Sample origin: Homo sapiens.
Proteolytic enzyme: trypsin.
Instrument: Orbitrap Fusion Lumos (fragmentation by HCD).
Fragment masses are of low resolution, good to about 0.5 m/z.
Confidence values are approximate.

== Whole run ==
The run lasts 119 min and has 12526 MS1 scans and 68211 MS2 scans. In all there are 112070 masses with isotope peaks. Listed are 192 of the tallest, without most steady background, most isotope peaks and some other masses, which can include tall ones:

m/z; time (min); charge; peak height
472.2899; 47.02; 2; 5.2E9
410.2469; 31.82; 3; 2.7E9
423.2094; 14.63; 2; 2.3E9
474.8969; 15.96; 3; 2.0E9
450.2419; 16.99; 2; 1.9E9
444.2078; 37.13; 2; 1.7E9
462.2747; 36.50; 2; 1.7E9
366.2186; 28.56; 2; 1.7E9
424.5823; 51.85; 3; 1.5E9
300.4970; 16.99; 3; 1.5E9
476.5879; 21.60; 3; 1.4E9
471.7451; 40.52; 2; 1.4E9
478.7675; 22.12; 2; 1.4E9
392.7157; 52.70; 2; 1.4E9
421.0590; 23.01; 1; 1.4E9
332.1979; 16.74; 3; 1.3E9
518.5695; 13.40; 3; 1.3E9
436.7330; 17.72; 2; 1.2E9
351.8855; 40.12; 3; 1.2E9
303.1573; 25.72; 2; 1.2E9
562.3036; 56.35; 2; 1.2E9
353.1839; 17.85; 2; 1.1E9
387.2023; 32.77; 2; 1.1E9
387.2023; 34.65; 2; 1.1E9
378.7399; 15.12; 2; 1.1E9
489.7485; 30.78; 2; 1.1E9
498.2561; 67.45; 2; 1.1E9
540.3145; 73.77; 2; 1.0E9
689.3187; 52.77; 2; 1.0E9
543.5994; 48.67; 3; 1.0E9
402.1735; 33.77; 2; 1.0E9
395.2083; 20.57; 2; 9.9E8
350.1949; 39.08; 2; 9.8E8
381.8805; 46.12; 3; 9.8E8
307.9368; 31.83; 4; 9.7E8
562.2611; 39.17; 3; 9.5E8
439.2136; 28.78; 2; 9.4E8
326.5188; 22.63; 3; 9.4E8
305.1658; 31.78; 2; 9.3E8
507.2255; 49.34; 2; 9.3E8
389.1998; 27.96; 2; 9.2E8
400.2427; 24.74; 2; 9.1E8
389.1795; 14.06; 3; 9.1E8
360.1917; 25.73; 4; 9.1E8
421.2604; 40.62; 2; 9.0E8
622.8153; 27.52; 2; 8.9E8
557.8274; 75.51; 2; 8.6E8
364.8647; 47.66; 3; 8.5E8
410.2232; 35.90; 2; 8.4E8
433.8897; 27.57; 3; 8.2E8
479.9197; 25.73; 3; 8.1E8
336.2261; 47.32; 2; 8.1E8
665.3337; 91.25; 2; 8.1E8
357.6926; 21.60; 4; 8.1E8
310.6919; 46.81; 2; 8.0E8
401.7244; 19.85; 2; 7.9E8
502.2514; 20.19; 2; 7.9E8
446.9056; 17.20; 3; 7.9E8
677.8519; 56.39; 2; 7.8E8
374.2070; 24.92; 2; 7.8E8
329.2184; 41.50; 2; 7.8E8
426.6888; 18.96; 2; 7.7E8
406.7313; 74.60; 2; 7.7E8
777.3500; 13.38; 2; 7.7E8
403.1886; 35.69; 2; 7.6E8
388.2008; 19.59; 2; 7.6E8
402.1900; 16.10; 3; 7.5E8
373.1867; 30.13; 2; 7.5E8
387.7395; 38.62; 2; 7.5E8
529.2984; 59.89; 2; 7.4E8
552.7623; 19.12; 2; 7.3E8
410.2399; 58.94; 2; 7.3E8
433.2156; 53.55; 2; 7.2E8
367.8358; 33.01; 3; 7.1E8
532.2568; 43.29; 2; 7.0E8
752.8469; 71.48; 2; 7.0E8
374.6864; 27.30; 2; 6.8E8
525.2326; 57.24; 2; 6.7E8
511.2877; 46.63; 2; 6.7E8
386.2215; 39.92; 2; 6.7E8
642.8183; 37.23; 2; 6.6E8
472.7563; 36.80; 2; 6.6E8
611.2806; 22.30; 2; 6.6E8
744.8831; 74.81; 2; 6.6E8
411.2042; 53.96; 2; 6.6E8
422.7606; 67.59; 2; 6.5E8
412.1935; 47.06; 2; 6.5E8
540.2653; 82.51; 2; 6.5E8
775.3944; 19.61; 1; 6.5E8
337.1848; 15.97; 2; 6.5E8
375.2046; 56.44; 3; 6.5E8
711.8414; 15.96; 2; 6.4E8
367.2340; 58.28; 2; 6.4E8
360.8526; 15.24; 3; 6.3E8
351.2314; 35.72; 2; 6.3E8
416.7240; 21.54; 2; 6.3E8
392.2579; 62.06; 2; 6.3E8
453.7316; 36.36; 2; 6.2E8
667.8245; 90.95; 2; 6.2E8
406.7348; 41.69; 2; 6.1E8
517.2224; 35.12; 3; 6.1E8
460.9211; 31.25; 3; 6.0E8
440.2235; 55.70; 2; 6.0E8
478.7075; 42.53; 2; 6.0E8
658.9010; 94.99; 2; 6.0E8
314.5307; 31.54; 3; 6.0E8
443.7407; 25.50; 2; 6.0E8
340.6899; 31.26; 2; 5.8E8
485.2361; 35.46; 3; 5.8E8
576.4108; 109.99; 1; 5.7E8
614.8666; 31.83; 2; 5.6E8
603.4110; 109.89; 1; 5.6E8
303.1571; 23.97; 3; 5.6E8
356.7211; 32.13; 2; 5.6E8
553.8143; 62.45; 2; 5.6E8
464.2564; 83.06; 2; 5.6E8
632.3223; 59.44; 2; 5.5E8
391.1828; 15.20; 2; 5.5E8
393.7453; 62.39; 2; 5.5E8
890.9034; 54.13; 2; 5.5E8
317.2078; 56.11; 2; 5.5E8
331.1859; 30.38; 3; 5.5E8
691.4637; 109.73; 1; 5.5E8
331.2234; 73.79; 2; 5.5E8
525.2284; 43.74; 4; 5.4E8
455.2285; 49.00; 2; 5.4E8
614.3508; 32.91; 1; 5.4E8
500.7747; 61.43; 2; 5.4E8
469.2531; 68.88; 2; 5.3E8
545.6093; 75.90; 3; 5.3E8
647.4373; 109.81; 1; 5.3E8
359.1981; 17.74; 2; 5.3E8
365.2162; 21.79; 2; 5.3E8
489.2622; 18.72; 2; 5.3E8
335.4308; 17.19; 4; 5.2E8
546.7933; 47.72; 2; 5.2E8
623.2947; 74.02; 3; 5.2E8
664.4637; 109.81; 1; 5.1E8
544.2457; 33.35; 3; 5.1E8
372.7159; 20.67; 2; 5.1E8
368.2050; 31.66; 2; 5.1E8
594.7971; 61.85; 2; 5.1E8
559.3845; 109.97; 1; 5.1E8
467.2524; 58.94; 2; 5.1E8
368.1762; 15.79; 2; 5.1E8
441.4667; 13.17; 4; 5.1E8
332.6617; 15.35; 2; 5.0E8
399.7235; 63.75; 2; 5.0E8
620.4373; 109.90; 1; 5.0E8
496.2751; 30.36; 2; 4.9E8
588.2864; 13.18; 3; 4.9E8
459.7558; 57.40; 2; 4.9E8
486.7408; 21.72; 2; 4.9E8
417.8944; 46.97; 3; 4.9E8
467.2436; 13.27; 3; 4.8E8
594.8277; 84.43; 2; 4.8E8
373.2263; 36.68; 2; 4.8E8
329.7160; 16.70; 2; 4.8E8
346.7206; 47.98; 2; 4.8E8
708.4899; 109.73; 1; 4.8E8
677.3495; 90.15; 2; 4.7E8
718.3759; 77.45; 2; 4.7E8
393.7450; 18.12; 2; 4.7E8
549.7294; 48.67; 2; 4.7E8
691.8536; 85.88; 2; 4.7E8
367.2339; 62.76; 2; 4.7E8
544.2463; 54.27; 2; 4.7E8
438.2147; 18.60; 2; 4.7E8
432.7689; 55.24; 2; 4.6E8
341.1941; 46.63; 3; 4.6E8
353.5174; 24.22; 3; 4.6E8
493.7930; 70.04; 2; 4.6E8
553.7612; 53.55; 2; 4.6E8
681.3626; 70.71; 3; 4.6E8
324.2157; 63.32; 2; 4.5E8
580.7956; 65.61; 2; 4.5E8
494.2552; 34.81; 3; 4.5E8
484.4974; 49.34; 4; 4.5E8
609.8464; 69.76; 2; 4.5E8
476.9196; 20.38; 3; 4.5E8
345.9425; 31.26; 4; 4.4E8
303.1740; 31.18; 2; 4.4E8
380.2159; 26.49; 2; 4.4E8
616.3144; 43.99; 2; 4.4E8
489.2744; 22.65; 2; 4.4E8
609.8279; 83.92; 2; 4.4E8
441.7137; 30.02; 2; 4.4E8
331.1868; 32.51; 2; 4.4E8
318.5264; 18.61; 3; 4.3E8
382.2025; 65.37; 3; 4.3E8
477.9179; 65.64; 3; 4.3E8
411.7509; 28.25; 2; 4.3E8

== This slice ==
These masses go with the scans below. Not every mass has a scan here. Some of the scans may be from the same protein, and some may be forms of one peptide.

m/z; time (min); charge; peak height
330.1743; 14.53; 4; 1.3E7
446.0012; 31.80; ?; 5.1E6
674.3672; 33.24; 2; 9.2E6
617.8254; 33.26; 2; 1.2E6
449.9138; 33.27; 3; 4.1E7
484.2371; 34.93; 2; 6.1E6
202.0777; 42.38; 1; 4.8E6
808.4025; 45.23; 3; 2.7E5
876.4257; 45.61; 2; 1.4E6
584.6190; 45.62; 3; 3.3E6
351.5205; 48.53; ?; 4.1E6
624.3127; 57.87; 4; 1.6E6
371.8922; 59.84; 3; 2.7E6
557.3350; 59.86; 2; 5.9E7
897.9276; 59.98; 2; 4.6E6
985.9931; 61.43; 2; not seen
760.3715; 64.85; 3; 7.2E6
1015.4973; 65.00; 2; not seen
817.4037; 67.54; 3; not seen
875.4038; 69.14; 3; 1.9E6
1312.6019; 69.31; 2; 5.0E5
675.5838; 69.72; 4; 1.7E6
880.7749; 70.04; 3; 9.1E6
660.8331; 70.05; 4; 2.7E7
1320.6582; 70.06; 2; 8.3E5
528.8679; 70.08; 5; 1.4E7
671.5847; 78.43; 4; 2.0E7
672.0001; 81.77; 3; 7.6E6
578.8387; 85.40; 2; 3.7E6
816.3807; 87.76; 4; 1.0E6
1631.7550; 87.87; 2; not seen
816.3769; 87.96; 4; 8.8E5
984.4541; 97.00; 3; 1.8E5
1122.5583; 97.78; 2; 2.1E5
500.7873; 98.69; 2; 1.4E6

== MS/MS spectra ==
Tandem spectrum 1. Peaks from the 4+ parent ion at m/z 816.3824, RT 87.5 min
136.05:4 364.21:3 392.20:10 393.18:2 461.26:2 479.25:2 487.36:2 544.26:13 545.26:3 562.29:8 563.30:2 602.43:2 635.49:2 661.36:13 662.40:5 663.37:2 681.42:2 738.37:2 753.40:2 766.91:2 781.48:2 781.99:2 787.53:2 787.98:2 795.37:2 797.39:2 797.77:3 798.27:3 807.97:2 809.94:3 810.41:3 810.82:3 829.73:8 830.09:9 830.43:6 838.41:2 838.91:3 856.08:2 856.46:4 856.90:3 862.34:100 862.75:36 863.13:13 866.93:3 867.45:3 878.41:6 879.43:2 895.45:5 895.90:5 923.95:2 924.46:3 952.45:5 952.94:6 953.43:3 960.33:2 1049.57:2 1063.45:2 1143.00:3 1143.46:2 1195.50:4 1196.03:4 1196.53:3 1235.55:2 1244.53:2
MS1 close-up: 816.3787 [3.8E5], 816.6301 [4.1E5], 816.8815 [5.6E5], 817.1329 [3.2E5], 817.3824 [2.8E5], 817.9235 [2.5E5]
Peptide candidates:
* [Acetyl]-ADYSTVPPPSSGSAGGGGGGGGGGGVNDAFKDALQR [strong, 90%]
From: Far upstream element-binding protein 1 (FUBP1, Q96AE4)
Peak annotations:
| m/z | ion |
|---|---|
| 781.48 | y16^2 |
| 809.94 | y17^2 |
| 838.41 | y18^2 |
| 866.93 | y19^2 |
| 923.95 | y21^2 |
| 1195.50 | y28^2 |
| 862.34 | y30^3 |
| 392.20 | b3 |
| 479.25 | b4 |
| 461.26 | b4-H2O |
| 562.29 | b5-H2O |
| 661.36 | b6-H2O |
| 364.21 | a3 |
| 830.09 | y29^3 or y18-NH3^2 |
| 136.05 | immonium Y |
| 393.18 | b3 iso1 |
| 563.30 | b5-H2O iso1 |
| 662.40 | b6-H2O iso1 |

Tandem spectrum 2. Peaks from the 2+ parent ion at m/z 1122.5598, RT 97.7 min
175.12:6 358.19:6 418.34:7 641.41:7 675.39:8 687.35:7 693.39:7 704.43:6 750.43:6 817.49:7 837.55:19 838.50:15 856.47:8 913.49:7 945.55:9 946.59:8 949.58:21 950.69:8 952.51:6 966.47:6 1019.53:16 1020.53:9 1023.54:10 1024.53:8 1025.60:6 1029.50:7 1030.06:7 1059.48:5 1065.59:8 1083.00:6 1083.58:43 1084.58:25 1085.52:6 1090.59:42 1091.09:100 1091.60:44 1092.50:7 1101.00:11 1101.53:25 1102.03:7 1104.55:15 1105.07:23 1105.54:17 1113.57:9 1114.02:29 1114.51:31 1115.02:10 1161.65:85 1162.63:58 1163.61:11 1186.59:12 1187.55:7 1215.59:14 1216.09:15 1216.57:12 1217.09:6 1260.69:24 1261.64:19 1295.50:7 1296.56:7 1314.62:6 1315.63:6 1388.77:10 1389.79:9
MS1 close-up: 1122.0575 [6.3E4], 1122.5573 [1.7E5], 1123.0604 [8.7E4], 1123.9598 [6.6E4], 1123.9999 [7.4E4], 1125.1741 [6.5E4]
Peptide candidates:
* SVM[Oxidation]TEEYKVPDGMVGFIIGR [strong, 90%]
From: Far upstream element-binding protein 1 (FUBP1, Q96AE4)
Peak annotations:
| m/z | ion |
|---|---|
| 175.12 | y1 |
| 949.58 | y9 |
| 1161.65 | y11 |
| 1260.69 | y12 |
| 1388.77 | y13 |
| 1029.50 | y18^2 |
| 693.39 | b6 |
| 856.47 | b7 |
| 1083.58 | b9 |
| 1295.50 | b11 |
| 675.39 | b6-H2O |
| 966.47 | b8-H2O |
| 1065.59 | b9-H2O |
| 1113.57 | precursor-H2O^2 |
| 1114.51 | precursor-NH3^2 |
| 950.69 | y9 iso1 |
| 1084.58 | b9 iso1 |
| 1162.63 | y11 iso1 |
| 1261.64 | y12 iso1 |
| 1296.56 | b11 iso1 |
| 1389.79 | y13 iso1 |

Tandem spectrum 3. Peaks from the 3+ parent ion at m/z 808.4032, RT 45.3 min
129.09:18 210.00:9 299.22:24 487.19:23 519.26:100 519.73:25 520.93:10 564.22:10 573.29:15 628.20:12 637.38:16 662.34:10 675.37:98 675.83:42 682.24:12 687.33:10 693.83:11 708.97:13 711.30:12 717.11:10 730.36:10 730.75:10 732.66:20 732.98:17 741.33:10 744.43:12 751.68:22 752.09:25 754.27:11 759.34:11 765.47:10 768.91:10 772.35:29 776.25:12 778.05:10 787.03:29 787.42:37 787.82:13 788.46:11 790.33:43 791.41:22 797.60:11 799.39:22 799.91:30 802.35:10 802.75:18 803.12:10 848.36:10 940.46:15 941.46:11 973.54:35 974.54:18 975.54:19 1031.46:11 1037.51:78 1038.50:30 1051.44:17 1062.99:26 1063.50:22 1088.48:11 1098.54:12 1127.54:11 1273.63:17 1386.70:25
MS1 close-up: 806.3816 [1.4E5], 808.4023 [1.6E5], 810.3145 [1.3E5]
Peptide candidates:
* KVAPQNDSFGTQLPPM[Oxidation]HQQQR [strong, 90%]
From: a variant or close relative of Far upstream element-binding protein 1 (FUBP1, Q96AE4)
Peak annotations:
| m/z | ion |
|---|---|
| 940.46 | y7 |
| 1037.51 | y8 |
| 519.26 | y8^2 |
| 1062.99 | y18^2 |
| 1098.54 | y19^2 |
| 732.98 | y19^3 |
| 299.22 | b3 |
| 573.29 | b11^2 |
| 1273.63 | b12 |
| 637.38 | b12^2 |
| 1386.70 | b13 |
| 693.83 | b13^2 |
| 1127.54 | b11-H2O |
| 802.75 | precursor-H2O^3 |
| 941.46 | y7 iso1 |
| 1038.50 | y8 iso1 |

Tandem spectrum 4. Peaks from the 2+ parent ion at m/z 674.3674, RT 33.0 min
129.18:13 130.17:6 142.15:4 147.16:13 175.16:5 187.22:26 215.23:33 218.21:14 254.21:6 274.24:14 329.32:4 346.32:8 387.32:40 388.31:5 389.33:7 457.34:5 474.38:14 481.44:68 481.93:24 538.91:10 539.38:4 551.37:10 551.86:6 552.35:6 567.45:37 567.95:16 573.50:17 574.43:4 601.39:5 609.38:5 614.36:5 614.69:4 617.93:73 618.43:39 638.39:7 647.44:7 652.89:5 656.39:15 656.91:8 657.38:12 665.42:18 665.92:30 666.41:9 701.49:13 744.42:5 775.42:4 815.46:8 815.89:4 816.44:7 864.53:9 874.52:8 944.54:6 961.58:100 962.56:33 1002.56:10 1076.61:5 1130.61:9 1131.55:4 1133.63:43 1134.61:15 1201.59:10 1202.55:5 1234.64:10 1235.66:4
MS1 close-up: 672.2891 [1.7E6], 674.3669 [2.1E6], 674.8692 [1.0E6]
Peptide candidates:
* ITGDPYKVQQAK [very strong, 99%]
From: Far upstream element-binding protein 1 (FUBP1, Q96AE4)
Peak annotations:
| m/z | ion |
|---|---|
| 147.16 | y1 |
| 218.21 | y2 |
| 346.32 | y3 |
| 474.38 | y4 |
| 573.50 | y5 |
| 701.49 | y6 |
| 864.53 | y7 |
| 961.58 | y8 |
| 481.44 | y8^2 |
| 1076.61 | y9 |
| 538.91 | y9^2 |
| 1133.63 | y10 |
| 567.45 | y10^2 |
| 1234.64 | y11 |
| 617.93 | y11^2 |
| 215.23 | b2 |
| 387.32 | b4 |
| 647.44 | b6 |
| 775.42 | b7 |
| 874.52 | b8 |
| 1002.56 | b9 |
| 1130.61 | b10 |
| 1201.59 | b11 |
| 601.39 | b11^2 |
| 129.18 | y1-H2O |
| 329.32 | y3-NH3 |
| 457.34 | y4-NH3 |
| 944.54 | y8-NH3 |
| 254.21 | b3-H2O |
| 187.22 | a2 |
| 665.42 | precursor-H2O^2 |
| 388.31 | b4 iso1 |
| 574.43 | y5 iso1 |
| 962.56 | y8 iso1 |
| 1131.55 | b10 iso1 |
| 1134.61 | y10 iso1 |
| 1202.55 | b11 iso1 |
| 1235.66 | y11 iso1 |

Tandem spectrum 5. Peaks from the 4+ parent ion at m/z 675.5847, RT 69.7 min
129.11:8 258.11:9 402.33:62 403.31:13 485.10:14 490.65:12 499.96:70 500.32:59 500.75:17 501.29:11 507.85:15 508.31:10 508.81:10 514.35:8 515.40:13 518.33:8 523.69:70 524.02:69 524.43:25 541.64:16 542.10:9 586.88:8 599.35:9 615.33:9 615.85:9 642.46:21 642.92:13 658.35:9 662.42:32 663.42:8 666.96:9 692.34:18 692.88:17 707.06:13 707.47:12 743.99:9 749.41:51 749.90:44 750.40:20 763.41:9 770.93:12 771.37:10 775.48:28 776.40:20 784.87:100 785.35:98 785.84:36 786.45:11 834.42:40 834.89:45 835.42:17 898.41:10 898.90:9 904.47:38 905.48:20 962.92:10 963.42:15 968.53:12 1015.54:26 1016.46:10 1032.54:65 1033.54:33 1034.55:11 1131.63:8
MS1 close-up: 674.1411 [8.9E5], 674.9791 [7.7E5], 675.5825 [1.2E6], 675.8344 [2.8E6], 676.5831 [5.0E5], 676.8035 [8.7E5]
Peptide candidates: not identified

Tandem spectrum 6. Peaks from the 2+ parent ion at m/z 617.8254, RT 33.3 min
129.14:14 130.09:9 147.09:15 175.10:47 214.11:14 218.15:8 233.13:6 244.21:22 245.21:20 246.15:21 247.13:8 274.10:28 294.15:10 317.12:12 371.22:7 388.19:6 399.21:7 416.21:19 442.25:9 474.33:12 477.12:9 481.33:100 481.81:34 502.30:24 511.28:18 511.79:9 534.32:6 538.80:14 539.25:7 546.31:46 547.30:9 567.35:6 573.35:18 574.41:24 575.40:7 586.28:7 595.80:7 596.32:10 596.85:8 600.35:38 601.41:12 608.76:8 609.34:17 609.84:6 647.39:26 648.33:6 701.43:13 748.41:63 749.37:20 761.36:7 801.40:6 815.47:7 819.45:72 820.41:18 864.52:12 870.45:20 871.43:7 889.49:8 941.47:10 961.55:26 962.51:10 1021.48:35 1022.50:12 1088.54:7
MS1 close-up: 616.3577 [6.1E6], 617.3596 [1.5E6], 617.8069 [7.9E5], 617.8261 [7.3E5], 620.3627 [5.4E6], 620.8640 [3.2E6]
Compared with scan 4, the neutral mass is about 113.08 Da lighter. The two peak together, so the shorter may have broken off the longer in the ion source. Shared peaks include that scan's y4, y5, y6, y7, y8, y8^2, y9^2 and y10^2. Shifted by that mass: that scan's b4 to 274.10 (b3 here), b6 to 534.32 (b5 here), b8 to 761.36 (b7 here), b9 to 889.49 (b8 here), b11 to 1088.54 (b10 here).
Peptide candidates:
* TGDPYKVQQAK [very strong, 99%]
From: Far upstream element-binding protein 1 (FUBP1, Q96AE4)
Peak annotations:
| m/z | ion |
|---|---|
| 147.09 | y1 |
| 218.15 | y2 |
| 474.33 | y4 |
| 573.35 | y5 |
| 701.43 | y6 |
| 864.52 | y7 |
| 961.55 | y8 |
| 481.33 | y8^2 |
| 538.80 | y9^2 |
| 567.35 | y10^2 |
| 274.10 | b3 |
| 371.22 | b4 |
| 534.32 | b5 |
| 761.36 | b7 |
| 889.49 | b8 |
| 1088.54 | b10 |
| 129.14 | y1-H2O |
| 246.15 | a3 |
| 608.76 | precursor-H2O^2 |
| 962.51 | y8 iso1 |

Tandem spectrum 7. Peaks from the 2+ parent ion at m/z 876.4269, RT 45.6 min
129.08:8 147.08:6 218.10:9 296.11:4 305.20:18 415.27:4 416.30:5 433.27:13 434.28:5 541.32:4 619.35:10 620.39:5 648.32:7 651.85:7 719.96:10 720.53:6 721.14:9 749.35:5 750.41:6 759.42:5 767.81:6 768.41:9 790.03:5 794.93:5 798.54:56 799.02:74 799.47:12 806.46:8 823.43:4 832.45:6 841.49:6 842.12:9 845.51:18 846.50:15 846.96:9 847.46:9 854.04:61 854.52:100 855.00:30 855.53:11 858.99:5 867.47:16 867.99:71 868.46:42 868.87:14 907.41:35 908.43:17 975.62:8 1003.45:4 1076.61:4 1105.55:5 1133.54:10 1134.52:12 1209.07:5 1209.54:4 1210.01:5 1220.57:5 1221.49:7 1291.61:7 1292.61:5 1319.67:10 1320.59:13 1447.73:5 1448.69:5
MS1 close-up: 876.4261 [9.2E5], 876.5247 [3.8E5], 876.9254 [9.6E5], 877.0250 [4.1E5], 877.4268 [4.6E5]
Peptide candidates:
* RSC[Carbamidomethyl]MLTGTPESVQSAK [very strong, 99%]
From: Far upstream element-binding protein 1 (FUBP1, Q96AE4)
Peak annotations:
| m/z | ion |
|---|---|
| 147.08 | y1 |
| 218.10 | y2 |
| 305.20 | y3 |
| 433.27 | y4 |
| 619.35 | y6 |
| 845.51 | y8 |
| 1003.45 | y10 |
| 798.54 | y15^2 |
| 648.32 | b5 |
| 749.35 | b6 |
| 806.46 | b7 |
| 907.41 | b8 |
| 1133.54 | b10 |
| 1220.57 | b11 |
| 1319.67 | b12 |
| 1447.73 | b13 |
| 415.27 | y4-H2O |
| 416.30 | y4-NH3 |
| 1105.55 | a10 |
| 1291.61 | a12 |
| 867.47 | precursor-H2O^2 |
| 434.28 | y4 iso1 |
| 908.43 | b8 iso1 |
| 1448.69 | b13 iso1 |

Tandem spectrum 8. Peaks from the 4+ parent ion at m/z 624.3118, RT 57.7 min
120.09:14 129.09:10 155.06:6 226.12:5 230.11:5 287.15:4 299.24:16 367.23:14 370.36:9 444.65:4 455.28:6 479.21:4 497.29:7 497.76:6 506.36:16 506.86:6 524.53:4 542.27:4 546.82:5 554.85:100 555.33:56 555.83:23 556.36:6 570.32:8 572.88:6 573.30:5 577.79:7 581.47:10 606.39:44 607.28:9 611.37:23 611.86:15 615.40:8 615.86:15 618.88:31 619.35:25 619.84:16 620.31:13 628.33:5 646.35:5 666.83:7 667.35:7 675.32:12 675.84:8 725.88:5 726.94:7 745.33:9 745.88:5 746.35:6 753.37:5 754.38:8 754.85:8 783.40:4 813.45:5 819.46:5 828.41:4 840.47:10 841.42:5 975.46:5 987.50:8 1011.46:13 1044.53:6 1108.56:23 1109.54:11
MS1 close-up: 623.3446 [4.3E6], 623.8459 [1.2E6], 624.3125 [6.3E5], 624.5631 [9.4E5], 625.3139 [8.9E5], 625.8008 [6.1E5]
Peptide candidates:
* KVAPQNDSFGTQLPPMHQQQSR [very strong, 99%]
From: Far upstream element-binding protein 1 (FUBP1, Q96AE4)
Peak annotations:
| m/z | ion |
|---|---|
| 646.35 | y5 |
| 783.40 | y6 |
| 1011.46 | y8 |
| 1108.56 | y9 |
| 554.85 | y9^2 |
| 675.32 | y11^2 |
| 725.88 | y12^2 |
| 754.38 | y13^2 |
| 581.47 | y15^3 |
| 299.24 | b3 |
| 524.53 | b5 |
| 753.37 | b7 |
| 840.47 | b8 |
| 987.50 | b9 |
| 1044.53 | b10 |
| 573.30 | b11^2 |
| 506.36 | b5-H2O or y8^2 |
| 745.33 | b20^3 or y13-H2O^2 |
| 120.09 | immonium F |
| 841.42 | b8 iso1 |
| 1109.54 | y9 iso1 |

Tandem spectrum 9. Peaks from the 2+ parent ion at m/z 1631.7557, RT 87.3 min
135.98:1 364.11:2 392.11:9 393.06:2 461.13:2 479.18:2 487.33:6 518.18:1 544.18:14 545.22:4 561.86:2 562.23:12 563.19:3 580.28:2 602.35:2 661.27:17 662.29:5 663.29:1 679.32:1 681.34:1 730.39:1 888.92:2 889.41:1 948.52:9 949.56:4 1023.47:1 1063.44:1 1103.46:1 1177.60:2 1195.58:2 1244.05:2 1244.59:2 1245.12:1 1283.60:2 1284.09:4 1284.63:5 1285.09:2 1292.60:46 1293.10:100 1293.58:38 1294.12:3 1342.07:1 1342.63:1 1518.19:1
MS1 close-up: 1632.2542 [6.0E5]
The same neutral mass as scan 1, in a different charge state and at about the same time. The peaks in common include scan 1's b3, b4 and y28^2.
Peptide candidates:
* [Acetyl]-ADYSTVPPPSSGSAGGGGGGGGGGGVNDAFKDALQR [strong, 90%]
From: Far upstream element-binding protein 1 (FUBP1, Q96AE4)
Peak annotations:
| m/z | ion |
|---|---|
| 487.33 | y4 |
| 602.35 | y5 |
| 730.39 | y6 |
| 948.52 | y8 |
| 1177.60 | y10 |
| 1195.58 | y28^2 |
| 1293.10 | y30^2 |
| 392.11 | b3 |
| 479.18 | b4 |
| 679.32 | b6 |
| 461.13 | b4-H2O |
| 562.23 | b5-H2O |
| 661.27 | b6-H2O |
| 364.11 | a3 |
| 393.06 | b3 iso1 |
| 949.56 | y8 iso1 |

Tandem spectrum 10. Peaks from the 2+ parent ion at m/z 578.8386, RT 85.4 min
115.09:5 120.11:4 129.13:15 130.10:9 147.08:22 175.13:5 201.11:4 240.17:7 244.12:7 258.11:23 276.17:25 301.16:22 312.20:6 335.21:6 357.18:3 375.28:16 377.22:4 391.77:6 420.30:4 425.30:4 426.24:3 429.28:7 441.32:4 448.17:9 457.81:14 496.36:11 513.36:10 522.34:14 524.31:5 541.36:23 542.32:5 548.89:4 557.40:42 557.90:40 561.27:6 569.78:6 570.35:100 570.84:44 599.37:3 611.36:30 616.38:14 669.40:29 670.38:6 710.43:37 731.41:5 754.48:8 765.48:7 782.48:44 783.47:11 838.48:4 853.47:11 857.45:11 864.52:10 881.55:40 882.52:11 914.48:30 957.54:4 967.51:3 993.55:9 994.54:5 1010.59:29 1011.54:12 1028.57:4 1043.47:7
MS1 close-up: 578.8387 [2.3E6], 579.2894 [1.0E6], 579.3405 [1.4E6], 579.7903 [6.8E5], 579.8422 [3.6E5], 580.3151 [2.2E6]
Peptide candidates:
* [Carbamyl]-RLLDQIVEK [weak, 60%]
* another sequence or form [weak, 40%]
From: Far upstream element-binding protein 1 (FUBP1, Q96AE4), if the peptide is right
Peak annotations:
| m/z | ion |
|---|---|
| 147.08 | y1 |
| 276.17 | y2 |
| 375.28 | y3 |
| 616.38 | y5 |
| 731.41 | y6 |
| 957.54 | y8 |
| 541.36 | b4 |
| 669.40 | b5 |
| 782.48 | b6 |
| 881.55 | b7 |
| 1010.59 | b8 |
| 129.13 | y1-H2O |
| 258.11 | y2-H2O |
| 599.37 | y5-NH3 |
| 524.31 | b4-NH3 |
| 765.48 | b6-NH3 |
| 864.52 | b7-NH3 |
| 993.55 | b8-NH3 |
| 513.36 | a4 |
| 754.48 | a6 |
| 542.32 | b4 iso1 |
| 670.38 | b5 iso1 |
| 783.47 | b6 iso1 |
| 882.52 | b7 iso1 |
| 994.54 | b8-NH3 iso1 |
| 1011.54 | b8 iso1 |

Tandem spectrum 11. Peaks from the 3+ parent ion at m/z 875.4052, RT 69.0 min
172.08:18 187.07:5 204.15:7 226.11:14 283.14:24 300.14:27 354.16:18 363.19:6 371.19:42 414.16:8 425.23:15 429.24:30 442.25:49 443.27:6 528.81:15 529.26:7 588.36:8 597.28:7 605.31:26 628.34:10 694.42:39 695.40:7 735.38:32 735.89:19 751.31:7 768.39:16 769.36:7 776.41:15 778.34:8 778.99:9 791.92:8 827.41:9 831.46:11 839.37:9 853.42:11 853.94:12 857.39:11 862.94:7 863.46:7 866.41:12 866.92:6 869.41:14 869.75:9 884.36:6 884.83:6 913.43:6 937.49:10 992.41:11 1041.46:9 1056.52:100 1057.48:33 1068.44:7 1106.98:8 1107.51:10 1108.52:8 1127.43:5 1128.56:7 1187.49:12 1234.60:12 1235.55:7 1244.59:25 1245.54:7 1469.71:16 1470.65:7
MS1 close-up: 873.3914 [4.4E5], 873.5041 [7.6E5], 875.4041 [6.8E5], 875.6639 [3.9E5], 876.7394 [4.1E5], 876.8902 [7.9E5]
Peptide candidates:
* [Carbamyl]-QQAAYYAQTSPQGMPQHPPAPQGQ [strong, 90%]
From: Far upstream element-binding protein 1 (FUBP1, Q96AE4)
Peak annotations:
| m/z | ion |
|---|---|
| 204.15 | y2 |
| 429.24 | y4 |
| 597.28 | y6 |
| 694.42 | y7 |
| 831.46 | y8 |
| 1056.52 | y10 |
| 528.81 | y10^2 |
| 1187.49 | y11 |
| 1244.59 | y12 |
| 1469.71 | y14 |
| 735.38 | y14^2 |
| 778.99 | y15^2 |
| 172.08 | b1 |
| 300.14 | b2 |
| 371.19 | b3 |
| 442.25 | b4 |
| 605.31 | b5 |
| 768.39 | b6 |
| 839.37 | b7 |
| 1068.44 | b9 |
| 187.07 | y2-NH3 |
| 884.36 | y17-H2O^2 |
| 283.14 | b2-NH3 |
| 354.16 | b3-NH3 |
| 425.23 | b4-NH3 |
| 588.36 | b5-NH3 |
| 751.31 | b6-NH3 |
| 1234.60 | b11-H2O |
| 414.16 | a4 |
| 869.41 | precursor-H2O^3 |
| 443.27 | b4 iso1 |
| 695.40 | y7 iso1 |
| 769.36 | b6 iso1 |
| 1057.48 | y10 iso1 |
| 1245.54 | y12 iso1 |
| 1470.65 | y14 iso1 |

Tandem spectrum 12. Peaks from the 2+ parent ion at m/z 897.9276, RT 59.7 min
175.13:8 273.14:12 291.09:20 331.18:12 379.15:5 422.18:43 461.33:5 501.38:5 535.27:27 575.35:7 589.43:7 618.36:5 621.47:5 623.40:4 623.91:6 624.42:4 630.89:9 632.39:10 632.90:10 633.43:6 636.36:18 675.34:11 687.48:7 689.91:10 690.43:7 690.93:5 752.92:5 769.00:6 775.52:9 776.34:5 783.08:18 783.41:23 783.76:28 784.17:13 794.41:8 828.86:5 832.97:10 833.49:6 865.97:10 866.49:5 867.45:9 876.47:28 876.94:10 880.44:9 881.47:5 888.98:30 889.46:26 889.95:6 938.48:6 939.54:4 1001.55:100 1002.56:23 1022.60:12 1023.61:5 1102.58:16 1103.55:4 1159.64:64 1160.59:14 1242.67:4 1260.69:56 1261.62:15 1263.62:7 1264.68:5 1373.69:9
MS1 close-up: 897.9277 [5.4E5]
Peptide candidates:
* [Carbamyl]-SC[Carbamidomethyl]MLTGTPESVQSAKR [strong, 90%]
From: Far upstream element-binding protein 1 (FUBP1, Q96AE4)
Peak annotations:
| m/z | ion |
|---|---|
| 175.13 | y1 |
| 461.33 | y4 |
| 589.43 | y5 |
| 775.52 | y7 |
| 1001.55 | y9 |
| 501.38 | y9^2 |
| 1102.58 | y10 |
| 1159.64 | y11 |
| 1260.69 | y12 |
| 630.89 | y12^2 |
| 1373.69 | y13 |
| 687.48 | y13^2 |
| 752.92 | y14^2 |
| 832.97 | y15^2 |
| 291.09 | b2 |
| 422.18 | b3 |
| 535.27 | b4 |
| 636.36 | b5 |
| 794.41 | b7 |
| 1242.67 | y12-H2O |
| 273.14 | b2-H2O |
| 618.36 | b5-H2O |
| 675.34 | b6-H2O |
| 888.98 | precursor-H2O^2 |
| 1002.56 | y9 iso1 |
| 1103.55 | y10 iso1 |
| 1160.59 | y11 iso1 |
| 1261.62 | y12 iso1 |

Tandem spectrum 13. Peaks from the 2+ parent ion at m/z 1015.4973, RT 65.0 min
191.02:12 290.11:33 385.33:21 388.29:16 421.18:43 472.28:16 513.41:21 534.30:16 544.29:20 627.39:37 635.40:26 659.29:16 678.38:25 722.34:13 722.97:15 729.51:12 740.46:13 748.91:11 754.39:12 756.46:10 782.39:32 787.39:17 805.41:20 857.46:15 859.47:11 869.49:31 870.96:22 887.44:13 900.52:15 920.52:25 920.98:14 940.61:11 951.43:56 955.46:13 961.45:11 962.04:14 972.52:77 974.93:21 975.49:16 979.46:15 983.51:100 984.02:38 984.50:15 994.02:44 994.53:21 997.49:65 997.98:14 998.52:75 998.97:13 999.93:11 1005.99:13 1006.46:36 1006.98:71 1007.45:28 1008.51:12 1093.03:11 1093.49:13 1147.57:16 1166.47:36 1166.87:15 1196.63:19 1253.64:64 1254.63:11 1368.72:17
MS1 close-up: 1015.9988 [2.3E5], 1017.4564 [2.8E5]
Peptide candidates:
* [Carbamyl]-M[Oxidation]VMIQDGPQNTGADKPLR [strong, 90%]
From: Far upstream element-binding protein 1 (FUBP1, Q96AE4)
Peak annotations:
| m/z | ion |
|---|---|
| 385.33 | y3 |
| 513.41 | y4 |
| 756.46 | y7 |
| 857.46 | y8 |
| 1196.63 | y11 |
| 1253.64 | y12 |
| 627.39 | y12^2 |
| 1368.72 | y13 |
| 748.91 | y14^2 |
| 805.41 | y15^2 |
| 870.96 | y16^2 |
| 920.52 | y17^2 |
| 191.02 | b1 |
| 290.11 | b2 |
| 421.18 | b3 |
| 534.30 | b4 |
| 1006.98 | precursor-H2O^2 |
| 1254.63 | y12 iso1 |

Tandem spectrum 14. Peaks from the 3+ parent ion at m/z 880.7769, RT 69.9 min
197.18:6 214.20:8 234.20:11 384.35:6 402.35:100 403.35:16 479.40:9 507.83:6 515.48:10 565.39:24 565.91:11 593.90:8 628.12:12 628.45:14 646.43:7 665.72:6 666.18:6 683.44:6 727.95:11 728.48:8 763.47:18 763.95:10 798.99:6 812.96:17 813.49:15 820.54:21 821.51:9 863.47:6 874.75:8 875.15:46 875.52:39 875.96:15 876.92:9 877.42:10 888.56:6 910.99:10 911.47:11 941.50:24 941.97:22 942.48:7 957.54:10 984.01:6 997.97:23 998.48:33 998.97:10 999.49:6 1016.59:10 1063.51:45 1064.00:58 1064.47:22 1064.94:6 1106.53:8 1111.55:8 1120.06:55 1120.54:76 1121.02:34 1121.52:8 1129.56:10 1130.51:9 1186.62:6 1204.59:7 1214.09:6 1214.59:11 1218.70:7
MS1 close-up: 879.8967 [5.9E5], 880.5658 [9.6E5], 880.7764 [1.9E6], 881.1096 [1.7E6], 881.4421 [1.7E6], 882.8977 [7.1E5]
Peptide candidates:
* GRPAPGFHHGDGPGNAVQEIMIPASK [very strong, 99%]
From: Far upstream element-binding protein 1 (FUBP1, Q96AE4)
Peak annotations:
| m/z | ion |
|---|---|
| 234.20 | y2 |
| 402.35 | y4 |
| 515.48 | y5 |
| 646.43 | y6 |
| 888.56 | y8 |
| 1016.59 | y9 |
| 910.99 | y18^2 |
| 1214.59 | y24^2 |
| 214.20 | b2 |
| 479.40 | b5 |
| 683.44 | b7 |
| 820.54 | b8 |
| 957.54 | b9 |
| 507.83 | b10^2 |
| 1129.56 | b11 |
| 565.39 | b11^2 |
| 763.47 | b16^2 |
| 812.96 | b17^2 |
| 941.50 | b19^2 |
| 997.97 | b20^2 |
| 1064.00 | b21^2 |
| 1120.54 | b22^2 |
| 384.35 | y4-H2O |
| 197.18 | b2-NH3 |
| 628.45 | y6-H2O or b19^3 |
| 727.95 | b15^2 or y14^2 |
| 875.15 | precursor-H2O^3 |
| 403.35 | y4 iso1 |
| 821.51 | b8 iso1 |

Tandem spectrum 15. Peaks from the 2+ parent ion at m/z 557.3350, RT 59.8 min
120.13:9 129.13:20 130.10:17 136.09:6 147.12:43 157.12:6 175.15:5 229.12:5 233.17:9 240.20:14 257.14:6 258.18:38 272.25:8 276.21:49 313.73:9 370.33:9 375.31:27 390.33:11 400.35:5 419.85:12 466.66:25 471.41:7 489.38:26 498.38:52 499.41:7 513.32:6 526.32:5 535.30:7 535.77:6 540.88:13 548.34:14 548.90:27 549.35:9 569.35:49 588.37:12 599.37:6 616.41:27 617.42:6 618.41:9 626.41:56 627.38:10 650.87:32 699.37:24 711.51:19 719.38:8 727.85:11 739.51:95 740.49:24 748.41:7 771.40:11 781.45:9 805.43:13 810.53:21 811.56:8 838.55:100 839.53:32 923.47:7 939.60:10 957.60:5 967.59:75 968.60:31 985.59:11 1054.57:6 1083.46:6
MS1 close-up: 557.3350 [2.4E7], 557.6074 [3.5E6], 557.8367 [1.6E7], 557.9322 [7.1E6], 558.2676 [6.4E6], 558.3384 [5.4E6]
Peptide candidates:
* RLLDQIVEK [very strong, 99%]
From: Far upstream element-binding protein 1 (FUBP1, Q96AE4)
Peak annotations:
| m/z | ion |
|---|---|
| 147.12 | y1 |
| 276.21 | y2 |
| 375.31 | y3 |
| 616.41 | y5 |
| 957.60 | y8 |
| 498.38 | b4 |
| 626.41 | b5 |
| 313.73 | b5^2 |
| 739.51 | b6 |
| 370.33 | b6^2 |
| 838.55 | b7 |
| 419.85 | b7^2 |
| 967.59 | b8 |
| 258.18 | y2-H2O |
| 471.41 | y4-NH3 |
| 599.37 | y5-NH3 |
| 711.51 | a6 |
| 810.53 | a7 |
| 129.13 | a1 or y1-H2O |
| 939.60 | y8-H2O or a8 |
| 548.34 | precursor-H2O^2 |
| 499.41 | b4 iso1 |
| 617.42 | y5 iso1 |
| 627.38 | b5 iso1 |
| 740.49 | b6 iso1 |
| 839.53 | b7 iso1 |
| 968.60 | b8 iso1 |

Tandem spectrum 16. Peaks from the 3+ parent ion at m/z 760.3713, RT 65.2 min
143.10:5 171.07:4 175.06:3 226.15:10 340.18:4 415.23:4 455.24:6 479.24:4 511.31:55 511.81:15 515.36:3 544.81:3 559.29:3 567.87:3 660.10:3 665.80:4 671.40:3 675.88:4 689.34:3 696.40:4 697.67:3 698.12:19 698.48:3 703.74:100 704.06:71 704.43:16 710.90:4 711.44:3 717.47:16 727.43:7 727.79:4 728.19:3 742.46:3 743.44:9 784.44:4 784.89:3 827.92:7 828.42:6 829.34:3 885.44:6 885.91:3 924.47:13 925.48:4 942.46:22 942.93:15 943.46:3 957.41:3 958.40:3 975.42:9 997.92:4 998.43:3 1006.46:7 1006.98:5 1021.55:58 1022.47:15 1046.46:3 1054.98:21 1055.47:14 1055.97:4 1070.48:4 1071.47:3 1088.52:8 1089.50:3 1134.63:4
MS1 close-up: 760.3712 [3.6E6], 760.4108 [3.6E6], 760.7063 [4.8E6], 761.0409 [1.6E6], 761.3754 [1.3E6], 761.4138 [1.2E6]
Peptide candidates:
* VAPQNDSFGTQLPPMHQQQR [very strong, 99%]
From: a variant or close relative of Far upstream element-binding protein 1 (FUBP1, Q96AE4)
Peak annotations:
| m/z | ion |
|---|---|
| 175.06 | y1 |
| 559.29 | y4 |
| 696.40 | y5 |
| 924.47 | y7 |
| 1021.55 | y8 |
| 511.31 | y8^2 |
| 1134.63 | y9 |
| 710.90 | y12^2 |
| 784.44 | y13^2 |
| 827.92 | y14^2 |
| 885.44 | y15^2 |
| 942.46 | y16^2 |
| 1006.46 | y17^2 |
| 1054.98 | y18^2 |
| 703.74 | y18^3 |
| 171.07 | b2 |
| 143.10 | a2 |
| 925.48 | y7 iso1 |
| 1022.47 | y8 iso1 |

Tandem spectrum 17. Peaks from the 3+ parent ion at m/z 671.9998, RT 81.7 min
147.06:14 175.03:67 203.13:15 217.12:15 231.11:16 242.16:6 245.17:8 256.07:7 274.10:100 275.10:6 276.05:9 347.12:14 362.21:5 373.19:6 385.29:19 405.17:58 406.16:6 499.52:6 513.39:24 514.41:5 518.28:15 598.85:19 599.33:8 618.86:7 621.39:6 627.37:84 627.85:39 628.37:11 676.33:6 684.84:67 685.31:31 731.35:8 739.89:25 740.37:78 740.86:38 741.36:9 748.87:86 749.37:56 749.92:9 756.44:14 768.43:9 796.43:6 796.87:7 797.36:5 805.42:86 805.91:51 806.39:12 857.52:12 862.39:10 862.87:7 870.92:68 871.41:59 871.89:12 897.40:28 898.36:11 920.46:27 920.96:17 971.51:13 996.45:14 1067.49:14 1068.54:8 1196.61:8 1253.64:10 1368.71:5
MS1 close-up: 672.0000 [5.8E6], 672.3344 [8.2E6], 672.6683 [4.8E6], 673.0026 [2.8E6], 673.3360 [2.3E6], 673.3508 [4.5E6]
Relative to scan 13, the neutral mass is about 16.00 Da lighter. Shared peaks include scan 13's y8, y11, y12, y12^2, y13, y14^2, y15^2 and y16^2. Shifted by that mass: scan 13's b2 to 274.10, b3 to 405.17, b4 to 518.28.
Peptide candidates:
* [Carbamyl]-MVMIQDGPQNTGADKPLR [moderate, 80%]
* another sequence or form [very weak, 20%]
From: Far upstream element-binding protein 1 (FUBP1, Q96AE4), if the peptide is right
Peak annotations:
| m/z | ion |
|---|---|
| 385.29 | y3 |
| 513.39 | y4 |
| 628.37 | y5 |
| 756.44 | y7 |
| 857.52 | y8 |
| 971.51 | y9 |
| 1196.61 | y11 |
| 598.85 | y11^2 |
| 1253.64 | y12 |
| 627.37 | y12^2 |
| 1368.71 | y13 |
| 684.84 | y13^2 |
| 748.87 | y14^2 |
| 805.42 | y15^2 |
| 870.92 | y16^2 |
| 274.10 | b2 |
| 405.17 | b3 |
| 203.13 | b3^2 |
| 518.28 | b4 |
| 739.89 | y14-H2O^2 |
| 796.43 | y15-H2O^2 |
| 256.07 | b2-H2O |
| 897.40 | b8-H2O |
| 147.06 | a1 |
| 175.03 | b1 or y1 |
| 862.39 | y16-NH3^2 or y16-H2O^2 |
| 920.46 | b17^2 or y17^2 |
| 406.16 | b3 iso1 |
| 514.41 | y4 iso1 |

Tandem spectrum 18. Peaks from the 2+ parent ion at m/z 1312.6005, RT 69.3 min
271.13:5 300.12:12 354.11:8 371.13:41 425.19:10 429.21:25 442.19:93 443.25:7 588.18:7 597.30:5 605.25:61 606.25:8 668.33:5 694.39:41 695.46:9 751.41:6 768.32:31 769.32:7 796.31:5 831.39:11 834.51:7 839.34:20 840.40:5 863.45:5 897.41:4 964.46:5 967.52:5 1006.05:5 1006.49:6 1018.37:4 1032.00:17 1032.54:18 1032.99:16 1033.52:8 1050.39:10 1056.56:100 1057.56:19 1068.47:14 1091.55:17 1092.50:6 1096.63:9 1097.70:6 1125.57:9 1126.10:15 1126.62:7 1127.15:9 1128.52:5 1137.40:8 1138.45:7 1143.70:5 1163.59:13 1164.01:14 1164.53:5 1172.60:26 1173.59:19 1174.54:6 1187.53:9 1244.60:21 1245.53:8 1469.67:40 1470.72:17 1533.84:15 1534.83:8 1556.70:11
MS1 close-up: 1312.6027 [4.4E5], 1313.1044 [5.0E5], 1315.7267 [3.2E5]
The same neutral mass as scan 11, at another charge and at about the same time. Shared peaks include that scan's y4, y6, y7, y8, y10, y11, y12 and y14.
Peptide candidates:
* [Carbamyl]-QQAAYYAQTSPQGMPQHPPAPQGQ [strong, 90%]
From: Far upstream element-binding protein 1 (FUBP1, Q96AE4)
Peak annotations:
| m/z | ion |
|---|---|
| 429.21 | y4 |
| 597.30 | y6 |
| 694.39 | y7 |
| 831.39 | y8 |
| 1056.56 | y10 |
| 1187.53 | y11 |
| 1244.60 | y12 |
| 1469.67 | y14 |
| 1556.70 | y15 |
| 300.12 | b2 |
| 371.13 | b3 |
| 442.19 | b4 |
| 605.25 | b5 |
| 768.32 | b6 |
| 839.34 | b7 |
| 967.52 | b8 |
| 1068.47 | b9 |
| 354.11 | b3-NH3 |
| 425.19 | b4-NH3 |
| 588.18 | b5-NH3 |
| 751.41 | b6-NH3 |
| 1050.39 | b9-H2O |
| 1137.40 | b10-H2O |
| 443.25 | b4 iso1 |
| 606.25 | b5 iso1 |
| 695.46 | y7 iso1 |
| 769.32 | b6 iso1 |
| 840.40 | b7 iso1 |
| 1057.56 | y10 iso1 |
| 1245.53 | y12 iso1 |
| 1470.72 | y14 iso1 |

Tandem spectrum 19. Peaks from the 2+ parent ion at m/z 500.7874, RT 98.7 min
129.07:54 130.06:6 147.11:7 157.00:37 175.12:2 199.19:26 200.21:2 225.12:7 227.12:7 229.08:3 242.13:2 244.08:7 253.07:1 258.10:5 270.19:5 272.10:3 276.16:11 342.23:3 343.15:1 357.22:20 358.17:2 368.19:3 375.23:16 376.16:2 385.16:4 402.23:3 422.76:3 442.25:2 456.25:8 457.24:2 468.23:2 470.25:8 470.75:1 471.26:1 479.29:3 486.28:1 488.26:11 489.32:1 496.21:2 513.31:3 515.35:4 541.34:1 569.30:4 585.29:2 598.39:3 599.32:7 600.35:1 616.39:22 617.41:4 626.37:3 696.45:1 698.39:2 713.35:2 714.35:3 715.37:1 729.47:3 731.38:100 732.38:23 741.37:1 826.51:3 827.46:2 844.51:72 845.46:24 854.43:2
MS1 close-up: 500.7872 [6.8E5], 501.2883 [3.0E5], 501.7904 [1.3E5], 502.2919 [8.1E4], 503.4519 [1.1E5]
Compared with scan 15, the neutral mass is about 113.10 Da lighter. Recurring here: that scan's y1, y2, y3 and y5. Shifted by that mass: that scan's b4 to 385.16 (b3 here), b5 to 513.31 (b4 here), b6 to 626.37 (b5 here), b8 to 854.43 (b7 here), y8 to 844.51 (y7 here).
Peptide candidates:
* [Carbamyl]-LLDQIVEK [strong, 85%]
* another sequence or form [very weak, 15%]
From: Far upstream element-binding protein 1 (FUBP1, Q96AE4)
Peak annotations:
| m/z | ion |
|---|---|
| 147.11 | y1 |
| 276.16 | y2 |
| 375.23 | y3 |
| 488.26 | y4 |
| 616.39 | y5 |
| 731.38 | y6 |
| 844.51 | y7 |
| 422.76 | y7^2 |
| 157.00 | b1 |
| 270.19 | b2 |
| 385.16 | b3 |
| 513.31 | b4 |
| 626.37 | b5 |
| 854.43 | b7 |
| 258.10 | y2-H2O |
| 470.25 | y4-H2O |
| 599.32 | y5-NH3 |
| 713.35 | y6-H2O |
| 714.35 | y6-NH3 |
| 129.07 | a1 |
| 357.22 | a3 or y3-H2O |
| 376.16 | y3 iso1 |
| 489.32 | y4 iso1 |
| 600.35 | y5-NH3 iso1 |
| 617.41 | y5 iso1 |
| 715.37 | y6-NH3 iso1 |
| 732.38 | y6 iso1 |
| 845.46 | y7 iso1 |

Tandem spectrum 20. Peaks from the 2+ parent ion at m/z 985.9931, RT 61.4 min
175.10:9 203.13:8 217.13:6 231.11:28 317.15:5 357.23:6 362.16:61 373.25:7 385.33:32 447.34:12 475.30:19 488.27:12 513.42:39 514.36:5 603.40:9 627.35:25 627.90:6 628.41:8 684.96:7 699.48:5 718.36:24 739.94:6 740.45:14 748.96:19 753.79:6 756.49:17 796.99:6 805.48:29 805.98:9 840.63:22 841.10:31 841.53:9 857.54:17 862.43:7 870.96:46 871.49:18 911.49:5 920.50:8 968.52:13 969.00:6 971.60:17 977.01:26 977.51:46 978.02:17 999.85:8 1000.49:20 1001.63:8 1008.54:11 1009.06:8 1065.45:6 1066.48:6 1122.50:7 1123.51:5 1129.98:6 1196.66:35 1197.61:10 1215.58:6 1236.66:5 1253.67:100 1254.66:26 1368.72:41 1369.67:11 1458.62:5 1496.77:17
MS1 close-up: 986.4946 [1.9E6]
Compared with scan 13, this peptide measures about 59.01 Da lighter. Shared peaks include scan 13's y11, y12, y12^2, y13, y14^2, y15^2, y16^2 and y17^2. Moved by the same mass: scan 13's b2 to 231.11, b3 to 362.16, b4 to 475.30.
Peptide candidates:
* MVMIQDGPQNTGADKPLR [very strong, 99%]
From: Far upstream element-binding protein 1 (FUBP1, Q96AE4)
Peak annotations:
| m/z | ion |
|---|---|
| 175.10 | y1 |
| 385.33 | y3 |
| 513.42 | y4 |
| 628.41 | y5 |
| 699.48 | y6 |
| 756.49 | y7 |
| 857.54 | y8 |
| 971.60 | y9 |
| 1196.66 | y11 |
| 1253.67 | y12 |
| 627.35 | y12^2 |
| 1368.72 | y13 |
| 684.96 | y13^2 |
| 1496.77 | y14 |
| 748.96 | y14^2 |
| 805.48 | y15^2 |
| 870.96 | y16^2 |
| 920.50 | y17^2 |
| 231.11 | b2 |
| 362.16 | b3 |
| 475.30 | b4 |
| 603.40 | b5 |
| 718.36 | b6 |
| 1000.49 | b9 |
| 1215.58 | b11 |
| 1458.62 | b14 |
| 1236.66 | y12-NH3 |
| 739.94 | y14-H2O^2 |
| 911.49 | y17-H2O^2 |
| 203.13 | a2 |
| 447.34 | a4 |
| 977.01 | precursor-H2O^2 |
| 514.36 | y4 iso1 |
| 1001.63 | b9 iso1 |
| 1254.66 | y12 iso1 |
| 1369.67 | y13 iso1 |

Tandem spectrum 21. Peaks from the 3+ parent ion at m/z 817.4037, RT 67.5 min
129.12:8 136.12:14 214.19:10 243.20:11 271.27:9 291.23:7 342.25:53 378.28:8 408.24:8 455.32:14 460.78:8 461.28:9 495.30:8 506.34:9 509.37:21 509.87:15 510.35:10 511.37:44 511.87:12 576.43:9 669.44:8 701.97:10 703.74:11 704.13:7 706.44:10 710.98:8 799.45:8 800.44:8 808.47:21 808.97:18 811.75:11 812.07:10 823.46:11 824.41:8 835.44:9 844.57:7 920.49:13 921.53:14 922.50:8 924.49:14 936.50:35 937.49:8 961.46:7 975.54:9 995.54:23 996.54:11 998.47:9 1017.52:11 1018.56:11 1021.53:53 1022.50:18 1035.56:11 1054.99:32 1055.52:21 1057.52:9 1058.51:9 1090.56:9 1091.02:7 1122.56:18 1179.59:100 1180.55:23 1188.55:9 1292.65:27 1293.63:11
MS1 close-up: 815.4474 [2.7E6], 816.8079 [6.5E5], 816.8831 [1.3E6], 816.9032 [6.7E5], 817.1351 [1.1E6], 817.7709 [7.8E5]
Peptide candidates: no peptide assigned

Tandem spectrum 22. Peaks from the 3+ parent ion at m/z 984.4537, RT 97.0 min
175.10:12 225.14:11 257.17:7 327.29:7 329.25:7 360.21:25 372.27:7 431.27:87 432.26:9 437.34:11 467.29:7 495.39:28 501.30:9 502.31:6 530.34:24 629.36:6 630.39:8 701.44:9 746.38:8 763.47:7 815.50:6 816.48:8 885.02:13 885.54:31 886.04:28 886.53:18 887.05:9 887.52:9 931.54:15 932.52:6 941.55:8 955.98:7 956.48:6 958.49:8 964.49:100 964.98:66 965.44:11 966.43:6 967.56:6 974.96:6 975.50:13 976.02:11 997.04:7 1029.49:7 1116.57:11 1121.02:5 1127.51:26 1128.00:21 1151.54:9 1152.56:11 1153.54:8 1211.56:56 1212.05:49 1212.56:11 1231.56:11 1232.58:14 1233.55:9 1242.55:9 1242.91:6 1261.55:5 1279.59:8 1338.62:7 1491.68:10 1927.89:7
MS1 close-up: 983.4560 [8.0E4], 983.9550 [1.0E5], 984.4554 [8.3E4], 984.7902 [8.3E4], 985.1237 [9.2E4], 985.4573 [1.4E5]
Peptide candidates:
* [Carbamyl]-MGQAVPAPTGAPPGGQPDYSAAWAEYYR [strong, 90%]
From: Far upstream element-binding protein 1 (FUBP1, Q96AE4)
Peak annotations:
| m/z | ion |
|---|---|
| 501.30 | y3 |
| 630.39 | y4 |
| 701.44 | y5 |
| 958.49 | y7 |
| 1029.49 | y8 |
| 1116.57 | y9 |
| 1279.59 | y10 |
| 1491.68 | y12 |
| 746.38 | y12^2 |
| 1927.89 | y17 |
| 964.49 | y17^2 |
| 1127.51 | y21^2 |
| 1211.56 | y23^2 |
| 360.21 | b3 |
| 431.27 | b4 |
| 530.34 | b5 |
| 941.55 | y7-NH3 |
| 629.36 | b14-H2O^2 |
| 1152.56 | b24-H2O^2 |
| 175.10 | b1 or y1 |
| 432.26 | b4 iso1 |

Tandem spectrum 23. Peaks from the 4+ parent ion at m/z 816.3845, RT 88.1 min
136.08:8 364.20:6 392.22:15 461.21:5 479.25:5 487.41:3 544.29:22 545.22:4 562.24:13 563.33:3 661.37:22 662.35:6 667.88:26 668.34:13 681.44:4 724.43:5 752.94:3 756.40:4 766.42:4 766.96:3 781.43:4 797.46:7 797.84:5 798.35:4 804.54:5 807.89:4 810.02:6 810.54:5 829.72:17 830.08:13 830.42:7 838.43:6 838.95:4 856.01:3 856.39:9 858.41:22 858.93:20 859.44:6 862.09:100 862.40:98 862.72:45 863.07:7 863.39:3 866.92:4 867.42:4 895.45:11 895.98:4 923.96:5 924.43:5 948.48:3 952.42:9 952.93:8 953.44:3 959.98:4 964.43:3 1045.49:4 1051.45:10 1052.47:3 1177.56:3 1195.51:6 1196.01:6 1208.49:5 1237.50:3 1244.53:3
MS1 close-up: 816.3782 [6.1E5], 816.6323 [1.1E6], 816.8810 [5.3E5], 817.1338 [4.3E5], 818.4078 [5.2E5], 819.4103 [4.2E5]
The same precursor as scan 1. The peaks in common include scan 1's b4, y16^2, y17^2, y18^2, y19^2, y21^2, y28^2 and y30^3.
Peptide candidates:
* [Acetyl]-ADYSTVPPPSSGSAGGGGGGGGGGGVNDAFKDALQR [strong, 90%]
From: Far upstream element-binding protein 1 (FUBP1, Q96AE4)
Peak annotations:
| m/z | ion |
|---|---|
| 487.41 | y4 |
| 948.48 | y8 |
| 1177.56 | y10 |
| 724.43 | y14^2 |
| 752.94 | y15^2 |
| 781.43 | y16^2 |
| 810.02 | y17^2 |
| 838.43 | y18^2 |
| 866.92 | y19^2 |
| 923.96 | y21^2 |
| 1195.51 | y28^2 |
| 862.09 | y30^3 |
| 392.22 | b3 |
| 479.25 | b4 |
| 1045.49 | y9-H2O |
| 461.21 | b4-H2O |
| 562.24 | b5-H2O |
| 661.37 | b6-H2O |
| 364.20 | a3 |
| 830.08 | y29^3 or y18-NH3^2 |
| 858.41 | y19-NH3^2 or y19-H2O^2 |
| 895.45 | y20^2 or y31^3 |
| 952.42 | y22^2 or b9-H2O |
| 1051.45 | y25-NH3^2 or y25-H2O^2 |
| 136.08 | immonium Y |
| 563.33 | b5-H2O iso1 |
| 662.35 | b6-H2O iso1 |

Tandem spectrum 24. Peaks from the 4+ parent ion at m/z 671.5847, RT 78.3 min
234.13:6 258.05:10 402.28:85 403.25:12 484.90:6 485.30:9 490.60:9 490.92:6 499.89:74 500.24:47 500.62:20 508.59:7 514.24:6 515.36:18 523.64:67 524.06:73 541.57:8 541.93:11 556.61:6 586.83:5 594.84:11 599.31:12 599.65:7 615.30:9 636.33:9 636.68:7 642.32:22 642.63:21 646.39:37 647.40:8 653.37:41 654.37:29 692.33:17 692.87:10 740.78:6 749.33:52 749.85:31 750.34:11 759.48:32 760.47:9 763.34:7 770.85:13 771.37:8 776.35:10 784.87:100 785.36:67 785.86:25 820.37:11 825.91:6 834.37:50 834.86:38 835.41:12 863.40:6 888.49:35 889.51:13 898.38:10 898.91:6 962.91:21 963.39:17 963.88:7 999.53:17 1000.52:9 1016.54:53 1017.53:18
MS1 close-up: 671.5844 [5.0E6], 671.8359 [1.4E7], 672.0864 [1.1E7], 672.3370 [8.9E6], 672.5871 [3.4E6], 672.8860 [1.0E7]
Peptide candidates:
* [Carbamyl]-GRPAPGFHHGDGPGNAVQEIMIPASK [weak, 50%]
* another sequence or form [weak, 50%]
From: Far upstream element-binding protein 1 (FUBP1, Q96AE4), if the peptide is right
Peak annotations:
| m/z | ion |
|---|---|
| 234.13 | y2 |
| 402.28 | y4 |
| 515.36 | y5 |
| 646.39 | y6 |
| 759.48 | y7 |
| 888.49 | y8 |
| 1016.54 | y9 |
| 653.37 | y19^3 |
| 863.40 | b8 |
| 586.83 | b11^2 |
| 615.30 | b12^2 |
| 692.33 | b14^2 |
| 749.33 | b15^2 |
| 499.89 | b15^3 |
| 784.87 | b16^2 |
| 523.64 | b16^3 |
| 834.37 | b17^2 |
| 898.38 | b18^2 |
| 962.91 | b19^2 |
| 642.63 | b19^3 |
| 999.53 | y9-NH3 |
| 776.35 | b16-NH3^2 or b16-H2O^2 |
| 403.25 | y4 iso1 |
| 647.40 | y6 iso1 |
| 760.47 | y7 iso1 |
| 889.51 | y8 iso1 |
| 1017.53 | y9 iso1 |

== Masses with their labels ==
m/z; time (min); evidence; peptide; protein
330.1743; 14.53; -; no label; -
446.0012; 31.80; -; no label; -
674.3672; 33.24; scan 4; ITGDPYKVQQAK; FUBP1
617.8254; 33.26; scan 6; TGDPYKVQQAK; FUBP1
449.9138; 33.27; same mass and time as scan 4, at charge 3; ITGDPYKVQQAK; FUBP1
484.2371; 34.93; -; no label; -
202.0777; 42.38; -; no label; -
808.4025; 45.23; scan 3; KVAPQNDSFGTQLPPM[Oxidation]HQQQR; a variant or close relative of FUBP1
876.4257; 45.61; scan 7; RSC[Carbamidomethyl]MLTGTPESVQSAK; FUBP1
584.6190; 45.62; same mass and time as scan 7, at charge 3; RSC[Carbamidomethyl]MLTGTPESVQSAK; FUBP1
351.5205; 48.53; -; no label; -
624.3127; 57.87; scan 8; KVAPQNDSFGTQLPPMHQQQSR; FUBP1
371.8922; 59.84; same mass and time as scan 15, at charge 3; RLLDQIVEK; FUBP1
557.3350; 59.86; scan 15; RLLDQIVEK; FUBP1
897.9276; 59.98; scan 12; [Carbamyl]-SC[Carbamidomethyl]MLTGTPESVQSAKR; FUBP1
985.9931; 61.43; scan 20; MVMIQDGPQNTGADKPLR; FUBP1
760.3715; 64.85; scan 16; VAPQNDSFGTQLPPMHQQQR; a variant or close relative of FUBP1
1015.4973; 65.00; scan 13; [Carbamyl]-M[Oxidation]VMIQDGPQNTGADKPLR; FUBP1
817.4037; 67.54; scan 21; no label; -
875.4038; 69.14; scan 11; [Carbamyl]-QQAAYYAQTSPQGMPQHPPAPQGQ; FUBP1
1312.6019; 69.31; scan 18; [Carbamyl]-QQAAYYAQTSPQGMPQHPPAPQGQ; FUBP1
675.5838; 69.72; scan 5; no label; -
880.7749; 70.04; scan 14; GRPAPGFHHGDGPGNAVQEIMIPASK; FUBP1
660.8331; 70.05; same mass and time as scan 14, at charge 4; GRPAPGFHHGDGPGNAVQEIMIPASK; FUBP1
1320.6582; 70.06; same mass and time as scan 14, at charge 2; GRPAPGFHHGDGPGNAVQEIMIPASK; FUBP1
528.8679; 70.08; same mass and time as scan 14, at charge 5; GRPAPGFHHGDGPGNAVQEIMIPASK; FUBP1
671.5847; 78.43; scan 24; [Carbamyl]-GRPAPGFHHGDGPGNAVQEIMIPASK (only a guess); FUBP1, if the peptide is right
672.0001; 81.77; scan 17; [Carbamyl]-MVMIQDGPQNTGADKPLR (uncertain); FUBP1, if the peptide is right
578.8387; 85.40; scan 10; [Carbamyl]-RLLDQIVEK (uncertain); FUBP1, if the peptide is right
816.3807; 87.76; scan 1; [Acetyl]-ADYSTVPPPSSGSAGGGGGGGGGGGVNDAFKDALQR; FUBP1
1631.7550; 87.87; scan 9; [Acetyl]-ADYSTVPPPSSGSAGGGGGGGGGGGVNDAFKDALQR; FUBP1
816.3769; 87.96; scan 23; [Acetyl]-ADYSTVPPPSSGSAGGGGGGGGGGGVNDAFKDALQR; FUBP1
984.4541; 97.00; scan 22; [Carbamyl]-MGQAVPAPTGAPPGGQPDYSAAWAEYYR; FUBP1
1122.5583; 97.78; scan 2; SVM[Oxidation]TEEYKVPDGMVGFIIGR; FUBP1
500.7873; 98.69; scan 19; [Carbamyl]-LLDQIVEK; FUBP1

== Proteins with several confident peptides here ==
- Scans 1, 2, 3, 4, 6, 7, 8, 9, 11, 12, 13, 14, 15, 16, 18, 19, 20, 22 and 23: 15 peptides of Far upstream element-binding protein 1 (FUBP1, Q96AE4) or of its close relatives. Scans 10, 17 and 24 may belong here too.